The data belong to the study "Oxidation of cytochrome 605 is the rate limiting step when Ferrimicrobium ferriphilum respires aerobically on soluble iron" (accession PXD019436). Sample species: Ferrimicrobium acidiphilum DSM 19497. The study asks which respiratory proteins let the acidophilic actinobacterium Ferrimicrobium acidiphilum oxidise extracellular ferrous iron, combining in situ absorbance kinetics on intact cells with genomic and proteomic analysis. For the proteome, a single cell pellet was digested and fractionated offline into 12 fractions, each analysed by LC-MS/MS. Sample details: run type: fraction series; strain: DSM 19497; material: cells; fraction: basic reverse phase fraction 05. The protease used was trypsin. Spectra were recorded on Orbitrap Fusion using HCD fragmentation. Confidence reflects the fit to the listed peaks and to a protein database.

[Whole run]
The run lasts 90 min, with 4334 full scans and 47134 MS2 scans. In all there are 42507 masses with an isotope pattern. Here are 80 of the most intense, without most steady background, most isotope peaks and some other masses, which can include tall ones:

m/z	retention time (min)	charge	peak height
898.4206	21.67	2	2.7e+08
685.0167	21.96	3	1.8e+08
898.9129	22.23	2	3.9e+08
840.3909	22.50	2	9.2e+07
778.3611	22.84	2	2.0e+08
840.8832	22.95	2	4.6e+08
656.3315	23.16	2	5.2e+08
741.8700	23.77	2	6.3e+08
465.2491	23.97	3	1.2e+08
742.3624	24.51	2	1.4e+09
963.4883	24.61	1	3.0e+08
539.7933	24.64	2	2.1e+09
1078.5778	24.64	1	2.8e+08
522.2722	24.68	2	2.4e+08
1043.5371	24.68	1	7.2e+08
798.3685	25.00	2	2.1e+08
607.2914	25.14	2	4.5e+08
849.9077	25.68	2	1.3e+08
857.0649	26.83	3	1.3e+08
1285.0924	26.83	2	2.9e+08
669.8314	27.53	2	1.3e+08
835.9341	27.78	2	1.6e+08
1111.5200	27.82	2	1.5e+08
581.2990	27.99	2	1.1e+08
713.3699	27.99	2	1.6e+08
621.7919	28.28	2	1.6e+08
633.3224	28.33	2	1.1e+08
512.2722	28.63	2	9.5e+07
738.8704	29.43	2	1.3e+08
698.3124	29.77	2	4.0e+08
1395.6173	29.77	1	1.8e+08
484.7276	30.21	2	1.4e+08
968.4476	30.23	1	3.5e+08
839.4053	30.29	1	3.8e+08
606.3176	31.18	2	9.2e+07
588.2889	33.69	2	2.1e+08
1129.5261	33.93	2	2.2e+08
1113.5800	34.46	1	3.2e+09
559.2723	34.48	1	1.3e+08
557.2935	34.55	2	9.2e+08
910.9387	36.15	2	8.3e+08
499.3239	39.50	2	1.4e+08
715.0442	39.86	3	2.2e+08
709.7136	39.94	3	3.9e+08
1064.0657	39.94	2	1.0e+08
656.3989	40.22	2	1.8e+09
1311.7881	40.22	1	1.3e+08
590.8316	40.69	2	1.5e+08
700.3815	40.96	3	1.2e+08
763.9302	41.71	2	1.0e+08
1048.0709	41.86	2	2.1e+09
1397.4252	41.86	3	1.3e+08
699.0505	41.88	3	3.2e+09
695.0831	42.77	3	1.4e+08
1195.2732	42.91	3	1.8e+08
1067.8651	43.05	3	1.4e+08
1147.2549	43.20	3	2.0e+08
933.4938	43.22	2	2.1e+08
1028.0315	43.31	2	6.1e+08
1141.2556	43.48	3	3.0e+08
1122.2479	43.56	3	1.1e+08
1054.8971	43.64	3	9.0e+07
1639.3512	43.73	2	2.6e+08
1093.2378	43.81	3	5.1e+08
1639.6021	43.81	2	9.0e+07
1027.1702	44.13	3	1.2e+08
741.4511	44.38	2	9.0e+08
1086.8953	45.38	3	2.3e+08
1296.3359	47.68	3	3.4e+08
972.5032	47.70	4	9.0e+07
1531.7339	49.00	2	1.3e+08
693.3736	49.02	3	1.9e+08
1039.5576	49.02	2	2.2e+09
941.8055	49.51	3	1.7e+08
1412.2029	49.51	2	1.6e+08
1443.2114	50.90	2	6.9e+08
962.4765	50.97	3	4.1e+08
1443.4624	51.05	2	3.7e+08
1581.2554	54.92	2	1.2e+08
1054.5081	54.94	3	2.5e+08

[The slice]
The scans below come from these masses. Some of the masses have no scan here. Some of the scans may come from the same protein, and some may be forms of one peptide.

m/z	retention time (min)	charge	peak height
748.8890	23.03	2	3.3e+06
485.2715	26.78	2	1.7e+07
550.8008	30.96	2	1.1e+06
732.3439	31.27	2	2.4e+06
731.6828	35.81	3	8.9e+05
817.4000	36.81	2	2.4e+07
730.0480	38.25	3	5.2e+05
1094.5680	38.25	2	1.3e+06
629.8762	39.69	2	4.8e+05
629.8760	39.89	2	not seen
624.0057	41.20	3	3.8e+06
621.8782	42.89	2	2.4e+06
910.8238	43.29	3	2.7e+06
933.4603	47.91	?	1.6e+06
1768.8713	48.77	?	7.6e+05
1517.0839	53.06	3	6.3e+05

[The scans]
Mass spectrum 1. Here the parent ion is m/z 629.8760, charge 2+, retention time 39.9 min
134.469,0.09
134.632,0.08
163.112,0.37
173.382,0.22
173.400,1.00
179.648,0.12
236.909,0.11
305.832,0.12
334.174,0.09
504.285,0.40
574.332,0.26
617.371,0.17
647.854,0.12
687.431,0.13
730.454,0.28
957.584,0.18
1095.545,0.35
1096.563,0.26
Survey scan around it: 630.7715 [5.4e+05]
Best hit: STINLLIPM[+15.9949]LK (prob. 90%)
Protein: ATP phosphoribosyltransferase (hisG, A0A0D8FT84)
Peak labels: 504.285 y(4)+; 617.371 y(5)+; 730.454 y(6)+; 957.584 y(8)+

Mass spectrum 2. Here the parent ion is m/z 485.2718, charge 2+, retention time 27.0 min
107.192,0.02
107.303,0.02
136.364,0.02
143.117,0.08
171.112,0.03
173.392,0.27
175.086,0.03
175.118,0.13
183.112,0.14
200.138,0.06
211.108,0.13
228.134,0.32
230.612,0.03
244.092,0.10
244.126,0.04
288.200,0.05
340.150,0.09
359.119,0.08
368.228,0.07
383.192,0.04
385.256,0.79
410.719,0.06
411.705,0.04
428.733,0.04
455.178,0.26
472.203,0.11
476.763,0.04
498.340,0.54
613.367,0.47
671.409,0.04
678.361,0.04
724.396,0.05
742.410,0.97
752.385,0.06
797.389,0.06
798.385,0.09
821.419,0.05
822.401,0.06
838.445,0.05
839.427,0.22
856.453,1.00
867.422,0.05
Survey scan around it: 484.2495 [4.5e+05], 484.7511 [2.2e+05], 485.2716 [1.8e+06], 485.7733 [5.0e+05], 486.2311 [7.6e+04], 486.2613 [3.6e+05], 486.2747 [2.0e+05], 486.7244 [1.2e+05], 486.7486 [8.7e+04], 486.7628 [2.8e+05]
Best hit: INEDIPLR (prob. 99%)
Protein: Putative alcohol dehydrogenase D (adhD, A0A0D8FUA1)
Peak labels: 175.118 y(1)+; 200.138 a(2)+; 211.108 b(2)-NH3+; 228.134 b(2)+; 244.092 internal-NE; 288.200 y(2)+; 340.150 b(3)-NH3+; 359.119 internal-NED; 368.228 y(3)-NH3+; 385.256 y(3)+; 428.733 y(7)++; 455.178 b(4)-NH3+; 472.203 b(4)+; 476.763 parent-NH3++; 498.340 y(4)+; 613.367 y(5)+; 724.396 y(6)-H2O+; 742.410 y(6)+; 838.445 y(7)-H2O+; 839.427 y(7)-NH3+; 856.453 y(7)+

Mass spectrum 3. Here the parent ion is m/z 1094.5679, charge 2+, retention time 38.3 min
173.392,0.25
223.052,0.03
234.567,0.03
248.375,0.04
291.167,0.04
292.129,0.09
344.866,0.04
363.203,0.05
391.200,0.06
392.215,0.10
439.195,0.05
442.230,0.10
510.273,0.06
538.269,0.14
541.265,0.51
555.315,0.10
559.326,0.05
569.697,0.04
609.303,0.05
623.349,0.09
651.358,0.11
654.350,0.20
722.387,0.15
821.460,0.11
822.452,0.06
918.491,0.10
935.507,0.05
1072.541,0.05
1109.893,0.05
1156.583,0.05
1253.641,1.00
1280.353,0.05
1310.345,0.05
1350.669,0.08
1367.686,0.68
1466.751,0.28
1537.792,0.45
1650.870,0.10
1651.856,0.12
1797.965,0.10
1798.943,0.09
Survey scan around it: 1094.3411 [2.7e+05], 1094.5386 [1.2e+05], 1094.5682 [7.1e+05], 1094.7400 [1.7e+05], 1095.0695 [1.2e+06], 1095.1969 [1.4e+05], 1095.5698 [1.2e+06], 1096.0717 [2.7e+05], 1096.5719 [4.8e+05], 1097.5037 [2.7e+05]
Best hit: YGAVFIAVNPSTNTVYVTSGK (prob. 99%)
Protein: YncE family protein (FEAC_11740, A0A0D8FUT1)
Peak labels: 291.167 y(3)+; 292.129 b(3)+; 363.203 a(4)+; 391.200 b(4)+; 392.215 y(4)+; 510.273 a(5)+; 538.269 b(5)+; 651.358 b(6)+; 654.350 y(6)+; 722.387 b(7)+; 821.460 b(8)+; 935.507 b(9)+; 1156.583 y(11)+; 1253.641 y(12)+; 1350.669 y(13)-NH3+; 1367.686 y(13)+; 1466.751 y(14)+; 1537.792 y(15)+; 1650.870 y(16)+; 1797.965 y(17)+

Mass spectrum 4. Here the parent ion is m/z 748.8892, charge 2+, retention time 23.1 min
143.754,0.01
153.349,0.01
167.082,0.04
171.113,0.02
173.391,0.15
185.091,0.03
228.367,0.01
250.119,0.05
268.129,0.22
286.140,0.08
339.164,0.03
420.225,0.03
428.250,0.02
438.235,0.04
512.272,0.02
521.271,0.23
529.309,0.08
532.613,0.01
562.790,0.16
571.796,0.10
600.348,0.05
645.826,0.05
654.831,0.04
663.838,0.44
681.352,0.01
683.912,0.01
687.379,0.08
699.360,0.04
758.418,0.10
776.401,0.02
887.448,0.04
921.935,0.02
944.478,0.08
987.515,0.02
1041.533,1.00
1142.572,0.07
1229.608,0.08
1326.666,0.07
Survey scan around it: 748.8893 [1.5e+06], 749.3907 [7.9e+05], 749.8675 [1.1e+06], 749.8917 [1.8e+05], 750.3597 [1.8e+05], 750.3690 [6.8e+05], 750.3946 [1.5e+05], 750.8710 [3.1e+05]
Best hit: VAPSTPGQ[+0.9840]ASAPIGSR (prob. 99%)
Protein: Uncharacterized protein (FEAC_24840, A0A0D8FRN5)
Peak labels: 167.082 internal-PS-H2O; 171.113 b(2)+; 185.091 internal-PS; 268.129 internal-PST-H2O; 286.140 internal-PST; 438.235 b(5)-H2O+; 521.271 y(11)++; 529.309 y(5)+; 562.790 y(12)-H2O++; 571.796 y(12)++; 600.348 y(6)+; 654.831 y(14)-H2O++; 663.838 y(14)++; 687.379 y(7)+; 699.360 y(15)++; 758.418 y(8)+; 944.478 y(10)+; 1041.533 y(11)+; 1142.572 y(12)+; 1229.608 y(13)+; 1326.666 y(14)+

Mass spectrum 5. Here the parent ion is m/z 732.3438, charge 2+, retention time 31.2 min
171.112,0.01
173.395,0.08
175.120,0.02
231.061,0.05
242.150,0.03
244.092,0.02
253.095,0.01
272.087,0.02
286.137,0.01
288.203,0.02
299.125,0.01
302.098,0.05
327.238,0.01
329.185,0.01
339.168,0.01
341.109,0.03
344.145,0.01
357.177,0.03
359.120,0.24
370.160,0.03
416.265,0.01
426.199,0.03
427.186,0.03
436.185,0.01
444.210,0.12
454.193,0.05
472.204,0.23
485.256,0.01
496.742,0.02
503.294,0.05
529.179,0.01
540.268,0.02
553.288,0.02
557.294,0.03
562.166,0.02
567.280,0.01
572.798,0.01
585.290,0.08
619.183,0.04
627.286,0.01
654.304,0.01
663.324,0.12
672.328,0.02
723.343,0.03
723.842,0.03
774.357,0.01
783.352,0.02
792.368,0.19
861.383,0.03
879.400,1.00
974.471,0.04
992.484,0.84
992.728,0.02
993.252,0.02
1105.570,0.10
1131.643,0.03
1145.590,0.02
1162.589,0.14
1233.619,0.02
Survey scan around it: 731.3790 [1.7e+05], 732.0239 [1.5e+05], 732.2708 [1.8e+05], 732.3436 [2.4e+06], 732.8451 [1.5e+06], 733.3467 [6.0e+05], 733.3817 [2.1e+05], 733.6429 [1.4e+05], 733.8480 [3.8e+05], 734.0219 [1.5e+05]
Best hit: DDAGLLSEC[+57.0215]SQLR (prob. 99%)
Protein: DNA recombination protein RmuC (rmuC, A0A0D8FXR2)
Peak labels: 171.112 internal-GL; 175.120 y(1)+; 231.061 b(2)+; 242.150 internal-QL; 244.092 internal-DAG; 288.203 y(2)+; 302.098 b(3)+; 329.185 internal-SQL; 341.109 b(4)-H2O+; 357.177 internal-DAGL; 359.120 b(4)+; 416.265 y(3)+; 444.210 a(5)+; 454.193 b(5)-H2O+; 472.204 b(5)+; 496.742 y(8)++; 503.294 y(4)+; 553.288 y(9)++; 557.294 a(6)+; 567.280 b(6)-H2O+; 572.798 y(10)-H2O++; 585.290 b(6)+; 654.304 b(7)-H2O+; 663.324 y(5)+; 723.343 parent-H2O++; 723.842 parent-H2O++ iso1; 774.357 y(6)-H2O+; 783.352 b(8)-H2O+; 792.368 y(6)+; 861.383 y(7)-H2O+; 879.400 y(7)+; 974.471 y(8)-H2O+; 992.484 y(8)+; 1105.570 y(9)+; 1162.589 y(10)+; 1233.619 y(11)+

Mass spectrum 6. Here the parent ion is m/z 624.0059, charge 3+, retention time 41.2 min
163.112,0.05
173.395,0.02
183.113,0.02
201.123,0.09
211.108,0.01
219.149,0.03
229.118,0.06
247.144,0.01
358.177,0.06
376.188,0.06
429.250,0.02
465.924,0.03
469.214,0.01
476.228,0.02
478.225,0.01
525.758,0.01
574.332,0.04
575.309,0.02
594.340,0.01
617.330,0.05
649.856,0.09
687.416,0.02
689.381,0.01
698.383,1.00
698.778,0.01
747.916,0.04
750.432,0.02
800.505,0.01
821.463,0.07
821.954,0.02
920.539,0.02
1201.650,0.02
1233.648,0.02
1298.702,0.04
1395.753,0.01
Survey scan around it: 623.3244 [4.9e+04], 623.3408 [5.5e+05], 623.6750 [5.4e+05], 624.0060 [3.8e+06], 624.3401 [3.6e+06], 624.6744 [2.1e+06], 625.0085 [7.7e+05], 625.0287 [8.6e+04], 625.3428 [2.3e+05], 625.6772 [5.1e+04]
Best hit: HAM[+15.9949]EQLQTLLLGALSAR as its M+2 isotope (prob. 50%)
Protein: ATP phosphoribosyltransferase (hisG, A0A0D8FT84), if the peptide is right
Peak labels: 429.250 y(4)-NH3+; 469.214 b(8)-H2O++; 478.225 b(8)++; 525.758 b(9)-H2O++; 574.332 y(6)+; 617.330 parent-H2O+++; 687.416 y(7)+; 800.505 y(8)+; 821.463 y(15)-H2O++; 821.954 y(15)-NH3++

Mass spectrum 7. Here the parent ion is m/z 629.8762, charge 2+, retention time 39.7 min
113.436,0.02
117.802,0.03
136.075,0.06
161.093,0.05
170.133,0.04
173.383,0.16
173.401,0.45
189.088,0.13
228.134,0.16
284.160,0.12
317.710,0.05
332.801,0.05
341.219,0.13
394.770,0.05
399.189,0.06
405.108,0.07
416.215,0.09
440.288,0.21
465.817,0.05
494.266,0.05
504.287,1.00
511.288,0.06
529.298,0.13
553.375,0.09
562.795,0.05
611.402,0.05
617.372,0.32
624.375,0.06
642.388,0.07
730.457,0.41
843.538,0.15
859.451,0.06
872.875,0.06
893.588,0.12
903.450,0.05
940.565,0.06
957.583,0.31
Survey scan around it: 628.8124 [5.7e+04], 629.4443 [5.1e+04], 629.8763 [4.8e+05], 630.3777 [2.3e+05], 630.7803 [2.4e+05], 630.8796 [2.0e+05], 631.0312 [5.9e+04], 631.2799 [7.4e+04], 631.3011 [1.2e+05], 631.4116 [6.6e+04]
Same precursor as scan 1 and at about the same time. Recurring here: scan 1's y(4)+, y(5)+, y(6)+ and y(8)+.
Best hit: STINLLIPM[+15.9949]LK (prob. 99%)
Protein: ATP phosphoribosyltransferase (hisG, A0A0D8FT84)
Peak labels: 161.093 a(2)+; 189.088 b(2)+; 228.134 internal-IN; 284.160 b(3)-H2O+; 341.219 internal-INL; 399.189 b(4)-NH3+; 416.215 b(4)+; 440.288 y(4)-CH4SO+; 504.287 y(4)+; 511.288 b(5)-H2O+; 529.298 b(5)+; 553.375 y(5)-CH4SO+; 617.372 y(5)+; 624.375 b(6)-H2O+; 642.388 b(6)+; 730.457 y(6)+; 843.538 y(7)+; 893.588 y(8)-CH4SO+; 940.565 y(8)-NH3+; 957.583 y(8)+

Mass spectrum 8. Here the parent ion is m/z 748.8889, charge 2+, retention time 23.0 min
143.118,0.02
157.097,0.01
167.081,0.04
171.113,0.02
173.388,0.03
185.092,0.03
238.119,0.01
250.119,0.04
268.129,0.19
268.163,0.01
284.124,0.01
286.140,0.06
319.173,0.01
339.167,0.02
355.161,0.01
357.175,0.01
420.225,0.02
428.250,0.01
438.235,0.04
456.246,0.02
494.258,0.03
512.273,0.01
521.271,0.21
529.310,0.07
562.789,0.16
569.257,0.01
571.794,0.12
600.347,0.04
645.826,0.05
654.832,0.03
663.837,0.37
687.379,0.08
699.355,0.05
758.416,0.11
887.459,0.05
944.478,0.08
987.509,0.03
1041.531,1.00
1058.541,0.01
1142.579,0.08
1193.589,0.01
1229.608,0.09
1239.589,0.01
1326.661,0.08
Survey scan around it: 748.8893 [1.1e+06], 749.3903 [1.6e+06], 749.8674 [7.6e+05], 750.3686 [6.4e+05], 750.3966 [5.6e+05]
Same precursor as scan 4 and at about the same time. The peaks in common include scan 4's y(11)+, y(11)++, y(12)+, y(12)++, y(13)+, y(14)+, y(14)++ and y(15)++.
Best hit: VAPSTPGQ[+0.9840]ASAPIGSR (prob. 99%)
Protein: Uncharacterized protein (FEAC_24840, A0A0D8FRN5)
Peak labels: 143.118 a(2)+; 157.097 internal-PS-CO; 167.081 internal-PS-H2O; 171.113 b(2)+; 185.092 internal-PS; 268.129 internal-PST-H2O; 268.163 b(3)+; 284.124 internal-PGQ[+0.9840]; 286.140 internal-PST; 319.173 y(3)+; 355.161 internal-PGQ[+0.9840]A; 357.175 internal-APST; 428.250 a(5)+; 438.235 b(5)-H2O+; 456.246 b(5)+; 521.271 y(11)++; 529.310 y(5)+; 562.789 y(12)-H2O++; 569.257 internal-PSTPGQ[+0.9840]; 571.794 y(12)++; 600.347 y(6)+; 654.832 y(14)-H2O++; 663.837 y(14)++; 687.379 y(7)+; 699.355 y(15)++; 758.416 y(8)+; 887.459 y(9)+; 944.478 y(10)+; 1041.531 y(11)+; 1142.579 y(12)+; 1229.608 y(13)+; 1326.661 y(14)+

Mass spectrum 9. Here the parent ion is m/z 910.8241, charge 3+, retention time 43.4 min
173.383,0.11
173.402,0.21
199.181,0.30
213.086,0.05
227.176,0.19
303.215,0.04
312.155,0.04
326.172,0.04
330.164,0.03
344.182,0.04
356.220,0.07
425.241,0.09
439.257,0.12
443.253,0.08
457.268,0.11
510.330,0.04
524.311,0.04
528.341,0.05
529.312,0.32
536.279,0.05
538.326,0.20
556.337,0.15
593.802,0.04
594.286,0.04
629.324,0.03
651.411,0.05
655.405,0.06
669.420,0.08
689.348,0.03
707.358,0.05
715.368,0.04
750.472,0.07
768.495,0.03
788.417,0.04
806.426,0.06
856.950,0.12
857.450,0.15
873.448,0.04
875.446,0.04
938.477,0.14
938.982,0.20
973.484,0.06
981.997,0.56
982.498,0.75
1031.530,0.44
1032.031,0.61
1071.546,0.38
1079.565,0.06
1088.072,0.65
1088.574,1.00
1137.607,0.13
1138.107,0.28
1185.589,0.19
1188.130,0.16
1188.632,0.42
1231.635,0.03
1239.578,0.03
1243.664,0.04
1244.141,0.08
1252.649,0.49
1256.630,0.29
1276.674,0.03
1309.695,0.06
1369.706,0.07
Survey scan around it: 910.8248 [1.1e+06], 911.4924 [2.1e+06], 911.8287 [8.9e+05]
Best hit: IIETVLVSYTELIANPTSAADPEKR (prob. 99%)
Protein: ATP phosphoribosyltransferase (hisG, A0A0D8FT84)
Peak labels: 199.181 a(2)+; 213.086 internal-DP; 227.176 b(2)+; 303.215 y(2)+; 326.172 internal-IET-H2O; 344.182 internal-IET; 356.220 b(3)+; 439.257 b(4)-H2O+; 443.253 internal-IETV; 457.268 b(4)+; 528.341 a(5)+; 529.312 y(4)+; 536.279 y(10)++; 538.326 b(5)-H2O+; 556.337 b(5)+; 651.411 b(6)-H2O+; 669.420 b(6)+; 750.472 b(7)-H2O+; 768.495 b(7)+; 806.426 y(15)++; 856.950 y(16)++; 857.450 y(16)++ iso1; 873.448 y(8)+; 938.477 y(17)++; 938.982 y(17)++ iso1; 973.484 y(18)-NH3++; 981.997 y(18)++; 982.498 y(18)++ iso1; 1031.530 y(19)++; 1032.031 y(19)++ iso1; 1071.546 y(10)+; 1079.565 y(20)-NH3++; 1088.072 y(20)++; 1088.574 y(20)++ iso1; 1137.607 y(21)++; 1138.107 y(21)++ iso1; 1185.589 y(11)+; 1188.130 y(22)++; 1188.632 y(22)++ iso1; 1244.141 y(23)-NH3++; 1252.649 y(23)++; 1256.630 y(12)+; 1369.706 y(13)+

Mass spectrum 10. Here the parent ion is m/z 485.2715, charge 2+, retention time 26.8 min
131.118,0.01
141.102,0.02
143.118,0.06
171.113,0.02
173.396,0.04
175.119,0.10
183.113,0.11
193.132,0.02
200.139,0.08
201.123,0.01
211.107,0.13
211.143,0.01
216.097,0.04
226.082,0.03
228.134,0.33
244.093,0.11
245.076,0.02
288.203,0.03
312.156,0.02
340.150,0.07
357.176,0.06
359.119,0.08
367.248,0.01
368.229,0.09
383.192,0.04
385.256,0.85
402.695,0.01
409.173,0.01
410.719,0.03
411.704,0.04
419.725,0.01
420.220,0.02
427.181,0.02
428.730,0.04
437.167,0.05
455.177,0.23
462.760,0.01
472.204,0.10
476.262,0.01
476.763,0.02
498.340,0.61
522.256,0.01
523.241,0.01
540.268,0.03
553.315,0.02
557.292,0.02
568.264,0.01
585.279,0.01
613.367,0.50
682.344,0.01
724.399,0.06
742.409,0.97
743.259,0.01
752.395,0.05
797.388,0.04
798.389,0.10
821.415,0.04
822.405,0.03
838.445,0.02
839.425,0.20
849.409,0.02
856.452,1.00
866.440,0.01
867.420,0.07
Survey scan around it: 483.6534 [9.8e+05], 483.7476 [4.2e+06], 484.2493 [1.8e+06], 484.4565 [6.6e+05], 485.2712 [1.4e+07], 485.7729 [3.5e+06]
Same precursor as scan 2 and at about the same time. Shared peaks include scan 2's y(1)+, y(2)+, y(3)+, y(4)+, y(5)+, y(6)+, y(7)+ and y(7)++.
Best hit: INEDIPLR (prob. 99%)
Protein: Putative alcohol dehydrogenase D (adhD, A0A0D8FUA1)
Peak labels: 175.119 y(1)+; 200.139 a(2)+; 211.107 b(2)-NH3+; 211.143 internal-IP; 216.097 internal-NE-CO; 226.082 internal-NE-H2O; 228.134 b(2)+; 244.093 internal-NE; 245.076 internal-ED; 288.203 y(2)+; 340.150 b(3)-NH3+; 357.176 b(3)+; 359.119 internal-NED; 367.248 y(3)-H2O+; 368.229 y(3)-NH3+; 385.256 y(3)+; 419.725 y(7)-H2O++; 420.220 y(7)-NH3++; 428.730 y(7)++; 455.177 b(4)-NH3+; 472.204 b(4)+; 476.262 parent-H2O++; 476.763 parent-NH3++; 498.340 y(4)+; 568.264 b(5)-NH3+; 613.367 y(5)+; 682.344 b(6)+; 724.399 y(6)-H2O+; 742.409 y(6)+; 838.445 y(7)-H2O+; 839.425 y(7)-NH3+; 856.452 y(7)+

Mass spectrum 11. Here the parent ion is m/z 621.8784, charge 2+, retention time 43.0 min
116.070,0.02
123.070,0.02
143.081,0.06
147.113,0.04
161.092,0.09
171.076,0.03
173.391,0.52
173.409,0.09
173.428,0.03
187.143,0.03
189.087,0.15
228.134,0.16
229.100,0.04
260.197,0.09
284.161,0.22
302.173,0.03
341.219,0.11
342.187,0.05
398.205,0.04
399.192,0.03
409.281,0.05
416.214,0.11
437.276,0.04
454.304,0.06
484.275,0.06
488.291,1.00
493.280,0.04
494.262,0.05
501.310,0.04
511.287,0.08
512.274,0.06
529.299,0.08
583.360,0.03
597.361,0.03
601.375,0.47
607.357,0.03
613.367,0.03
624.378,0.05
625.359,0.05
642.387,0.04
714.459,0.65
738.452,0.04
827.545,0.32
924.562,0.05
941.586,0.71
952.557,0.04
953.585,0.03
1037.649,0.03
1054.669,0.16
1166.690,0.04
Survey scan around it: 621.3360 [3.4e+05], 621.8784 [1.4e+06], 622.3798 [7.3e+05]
Against scan 1, the neutral mass is about 16.00 Da lighter. Shifted by that mass: that scan's y(4)+ to 488.291, y(5)+ to 601.375, y(6)+ to 714.459, y(8)+ to 941.586.
Best hit: STINLLIPMLK (prob. 99%)
Protein: ATP phosphoribosyltransferase (hisG, A0A0D8FT84)
Peak labels: 147.113 y(1)+; 161.092 a(2)+; 171.076 b(2)-H2O+; 189.087 b(2)+; 228.134 internal-IN; 229.100 internal-PM; 260.197 y(2)+; 284.161 b(3)-H2O+; 302.173 b(3)+; 341.219 internal-INL; 342.187 internal-IPM; 398.205 b(4)-H2O+; 399.192 b(4)-NH3+; 416.214 b(4)+; 454.304 internal-INLL; 488.291 y(4)+; 511.287 b(5)-H2O+; 512.274 b(5)-NH3+; 529.299 b(5)+; 601.375 y(5)+; 613.367 parent-NH3++; 624.378 b(6)-H2O+; 625.359 b(6)-NH3+; 642.387 b(6)+; 714.459 y(6)+; 827.545 y(7)+; 924.562 y(8)-NH3+; 941.586 y(8)+; 1037.649 y(9)-NH3+; 1054.669 y(9)+

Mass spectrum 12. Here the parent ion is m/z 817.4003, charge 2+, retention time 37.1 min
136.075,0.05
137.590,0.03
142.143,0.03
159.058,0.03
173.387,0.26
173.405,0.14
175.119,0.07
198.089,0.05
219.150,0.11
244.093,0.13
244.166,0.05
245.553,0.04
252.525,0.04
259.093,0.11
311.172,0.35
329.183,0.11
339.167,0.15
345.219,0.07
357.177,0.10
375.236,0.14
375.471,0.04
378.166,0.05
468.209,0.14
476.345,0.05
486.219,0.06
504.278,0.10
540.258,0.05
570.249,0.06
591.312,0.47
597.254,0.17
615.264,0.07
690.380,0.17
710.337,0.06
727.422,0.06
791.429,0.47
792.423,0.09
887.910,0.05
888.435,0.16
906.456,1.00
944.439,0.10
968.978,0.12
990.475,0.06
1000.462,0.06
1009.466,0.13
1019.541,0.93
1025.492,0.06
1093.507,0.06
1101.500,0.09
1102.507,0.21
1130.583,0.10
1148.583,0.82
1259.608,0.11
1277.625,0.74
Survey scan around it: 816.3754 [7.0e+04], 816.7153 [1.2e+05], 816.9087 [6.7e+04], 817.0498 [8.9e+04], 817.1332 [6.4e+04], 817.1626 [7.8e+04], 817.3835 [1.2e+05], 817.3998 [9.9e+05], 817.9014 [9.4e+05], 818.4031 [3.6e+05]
Best hit: EGGLEELDTVSESLR (prob. 99%)
Protein: DNA recombination protein RmuC (rmuC, A0A0D8FXR2)
Peak labels: 175.119 y(1)+; 244.093 b(3)+; 259.093 internal-EE; 329.183 a(4)+; 339.167 b(4)-H2O+; 357.177 b(4)+; 375.236 y(3)+; 468.209 b(5)-H2O+; 486.219 b(5)+; 504.278 y(4)+; 591.312 y(5)+; 597.254 b(6)-H2O+; 615.264 b(6)+; 690.380 y(6)+; 710.337 b(7)-H2O+; 791.429 y(7)+; 906.456 y(8)+; 1019.541 y(9)+; 1130.583 y(10)-H2O+; 1148.583 y(10)+; 1259.608 y(11)-H2O+; 1277.625 y(11)+

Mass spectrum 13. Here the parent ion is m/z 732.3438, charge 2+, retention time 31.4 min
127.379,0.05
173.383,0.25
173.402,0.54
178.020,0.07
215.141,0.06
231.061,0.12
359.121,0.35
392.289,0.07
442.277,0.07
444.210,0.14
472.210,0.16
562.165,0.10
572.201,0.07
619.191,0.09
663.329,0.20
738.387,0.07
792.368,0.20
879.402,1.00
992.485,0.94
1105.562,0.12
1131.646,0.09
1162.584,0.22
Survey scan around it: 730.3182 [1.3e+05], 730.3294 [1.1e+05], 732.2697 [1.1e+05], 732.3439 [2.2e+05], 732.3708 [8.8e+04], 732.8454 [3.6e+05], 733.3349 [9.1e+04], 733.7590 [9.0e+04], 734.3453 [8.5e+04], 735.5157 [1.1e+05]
The same precursor as scan 5 and at about the same time. Recurring here: scan 5's b(4)+, b(5)+, y(5)+, y(6)+, y(7)+, y(8)+, y(9)+ and y(10)+.
Best hit: DDAGLLSEC[+57.0215]SQLR (prob. 99%)
Protein: DNA recombination protein RmuC (rmuC, A0A0D8FXR2)
Peak labels: 231.061 b(2)+; 359.121 b(4)+; 444.210 a(5)+; 472.210 b(5)+; 663.329 y(5)+; 792.368 y(6)+; 879.402 y(7)+; 992.485 y(8)+; 1105.562 y(9)+; 1162.584 y(10)+

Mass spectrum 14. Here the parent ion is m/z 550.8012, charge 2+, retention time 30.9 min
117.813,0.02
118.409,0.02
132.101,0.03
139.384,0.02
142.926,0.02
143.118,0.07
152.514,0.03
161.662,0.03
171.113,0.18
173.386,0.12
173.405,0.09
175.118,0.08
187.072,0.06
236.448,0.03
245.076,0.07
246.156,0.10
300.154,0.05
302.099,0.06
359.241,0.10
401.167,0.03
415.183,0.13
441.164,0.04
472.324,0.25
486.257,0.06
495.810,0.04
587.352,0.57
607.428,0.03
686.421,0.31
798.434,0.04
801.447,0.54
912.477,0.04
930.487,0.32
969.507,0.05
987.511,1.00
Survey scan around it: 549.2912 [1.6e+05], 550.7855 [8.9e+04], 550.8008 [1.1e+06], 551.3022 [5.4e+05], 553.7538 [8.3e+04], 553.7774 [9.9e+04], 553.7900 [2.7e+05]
Best hit: LGEDVDLIAR (prob. 99%)
Protein: Glycosyl transferase family 2 (FEAC_29310, A0A0D8FPV5)
Peak labels: 143.118 a(2)+; 171.113 b(2)+; 175.118 y(1)+; 187.072 internal-GE; 245.076 internal-ED; 246.156 y(2)+; 300.154 b(3)+; 302.099 internal-GED; 359.241 y(3)+; 401.167 internal-GEDV; 415.183 b(4)+; 472.324 y(4)+; 587.352 y(5)+; 686.421 y(6)+; 801.447 y(7)+; 912.477 y(8)-H2O+; 930.487 y(8)+; 969.507 y(9)-H2O+; 987.511 y(9)+

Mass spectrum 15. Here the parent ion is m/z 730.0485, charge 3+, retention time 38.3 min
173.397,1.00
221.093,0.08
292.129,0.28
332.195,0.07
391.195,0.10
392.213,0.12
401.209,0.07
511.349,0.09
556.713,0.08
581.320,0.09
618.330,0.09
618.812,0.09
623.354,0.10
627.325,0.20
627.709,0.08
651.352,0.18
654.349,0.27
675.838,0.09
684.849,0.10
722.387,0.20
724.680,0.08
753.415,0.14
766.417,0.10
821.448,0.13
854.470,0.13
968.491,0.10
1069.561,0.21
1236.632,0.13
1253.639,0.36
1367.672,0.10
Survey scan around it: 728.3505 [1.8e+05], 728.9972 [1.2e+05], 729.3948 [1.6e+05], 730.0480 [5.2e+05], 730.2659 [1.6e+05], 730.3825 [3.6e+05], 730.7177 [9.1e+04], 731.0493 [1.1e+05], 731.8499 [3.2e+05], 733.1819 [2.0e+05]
Same neutral mass as scan 3, at another charge and at about the same time. Shared peaks include that scan's b(4)+, b(6)+, b(7)+, b(8)+, y(4)+, y(6)+, y(12)+ and y(13)+.
Best hit: YGAVFIAVNPSTNTVYVTSGK (prob. 99%)
Protein: YncE family protein (FEAC_11740, A0A0D8FUT1)
Peak labels: 221.093 b(2)+; 292.129 b(3)+; 332.195 internal-FIA; 391.195 b(4)+; 392.213 y(4)+; 618.812 y(12)-NH3++; 623.354 a(6)+; 627.325 y(12)++; 651.352 b(6)+; 654.349 y(6)+; 675.838 y(13)-NH3++; 722.387 b(7)+; 753.415 y(7)+; 821.448 b(8)+; 854.470 y(8)+; 968.491 y(9)+; 1069.561 y(10)+; 1236.632 y(12)-NH3+; 1253.639 y(12)+; 1367.672 y(13)+

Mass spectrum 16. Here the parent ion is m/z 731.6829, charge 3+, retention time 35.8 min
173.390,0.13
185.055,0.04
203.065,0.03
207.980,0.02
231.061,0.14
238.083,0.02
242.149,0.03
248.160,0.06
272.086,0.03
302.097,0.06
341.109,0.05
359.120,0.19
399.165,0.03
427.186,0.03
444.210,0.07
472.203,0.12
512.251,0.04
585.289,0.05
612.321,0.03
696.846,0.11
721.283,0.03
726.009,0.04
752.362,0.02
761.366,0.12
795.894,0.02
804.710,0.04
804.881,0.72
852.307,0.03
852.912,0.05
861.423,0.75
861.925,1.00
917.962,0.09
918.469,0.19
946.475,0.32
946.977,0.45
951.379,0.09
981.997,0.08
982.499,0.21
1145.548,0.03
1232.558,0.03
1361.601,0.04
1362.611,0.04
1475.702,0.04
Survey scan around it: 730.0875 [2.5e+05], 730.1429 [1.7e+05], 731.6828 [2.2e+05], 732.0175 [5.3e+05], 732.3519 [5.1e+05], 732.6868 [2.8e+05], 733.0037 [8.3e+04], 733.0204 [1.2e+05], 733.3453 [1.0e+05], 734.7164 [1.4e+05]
Best hit: DDAGLLSEC[+57.0215]SQLRQ[+0.9840]ELETK (prob. 45%); or DDAGLLSEC[+57.0215]SQ[+0.9840]LRQELETK (prob. 40%)
Protein: DNA recombination protein RmuC (rmuC, A0A0D8FXR2)
Peak labels for the first candidate: 203.065 a(2)+; 231.061 b(2)+; 242.149 internal-QL; 248.160 y(2)+; 302.097 b(3)+; 341.109 b(4)-H2O+; 359.120 b(4)+; 444.210 a(5)+; 472.203 b(5)+; 585.289 b(6)+; 696.846 y(11)++; 726.009 parent-NH3+++; 752.362 y(12)-H2O++; 761.366 y(12)++; 804.881 y(13)++; 852.912 y(14)-NH3++; 861.423 y(14)++; 861.925 y(14)++ iso1; 917.962 y(15)++; 918.469 y(15)++ iso1; 946.475 y(16)++; 946.977 y(16)++ iso1; 981.997 y(17)++

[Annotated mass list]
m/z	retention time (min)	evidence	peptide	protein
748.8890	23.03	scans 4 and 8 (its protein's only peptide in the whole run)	VAPSTPGQ[+0.9840]ASAPIGSR	Uncharacterized protein (A0A0D8FRN5) (rests on one peptide)
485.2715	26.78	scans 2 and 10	INEDIPLR	adhD
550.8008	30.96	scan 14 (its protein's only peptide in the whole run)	LGEDVDLIAR	Glycosyl transferase family 2 (A0A0D8FPV5) (rests on one peptide)
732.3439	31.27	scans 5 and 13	DDAGLLSEC[+57.0215]SQLR	rmuC
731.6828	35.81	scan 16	DDAGLLSEC[+57.0215]SQLRQ[+0.9840]ELETK (site uncertain)	rmuC
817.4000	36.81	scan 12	EGGLEELDTVSESLR	rmuC
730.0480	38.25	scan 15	YGAVFIAVNPSTNTVYVTSGK	YncE family protein (A0A0D8FUT1)
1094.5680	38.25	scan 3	YGAVFIAVNPSTNTVYVTSGK	YncE family protein (A0A0D8FUT1)
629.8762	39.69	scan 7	STINLLIPM[+15.9949]LK	hisG
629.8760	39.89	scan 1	STINLLIPM[+15.9949]LK	hisG
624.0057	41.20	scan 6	HAM[+15.9949]EQLQTLLLGALSAR as its M+2 isotope (only a guess)	hisG, if the peptide is right
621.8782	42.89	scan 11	STINLLIPMLK	hisG
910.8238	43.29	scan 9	IIETVLVSYTELIANPTSAADPEKR	hisG
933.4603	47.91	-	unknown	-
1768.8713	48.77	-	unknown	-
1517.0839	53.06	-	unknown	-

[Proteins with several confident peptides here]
- Scans 1, 7, 9 and 11: 2 peptides of ATP phosphoribosyltransferase (hisG, A0A0D8FT84). These scans cover residues 176-200 and 264-274 of its 291 residues. Scan 6 may belong here too.
- Scans 5, 12, 13 and 16: 3 peptides of DNA recombination protein RmuC (rmuC, A0A0D8FXR2). These scans cover residues 27-45 and 405-419 of its 428 residues.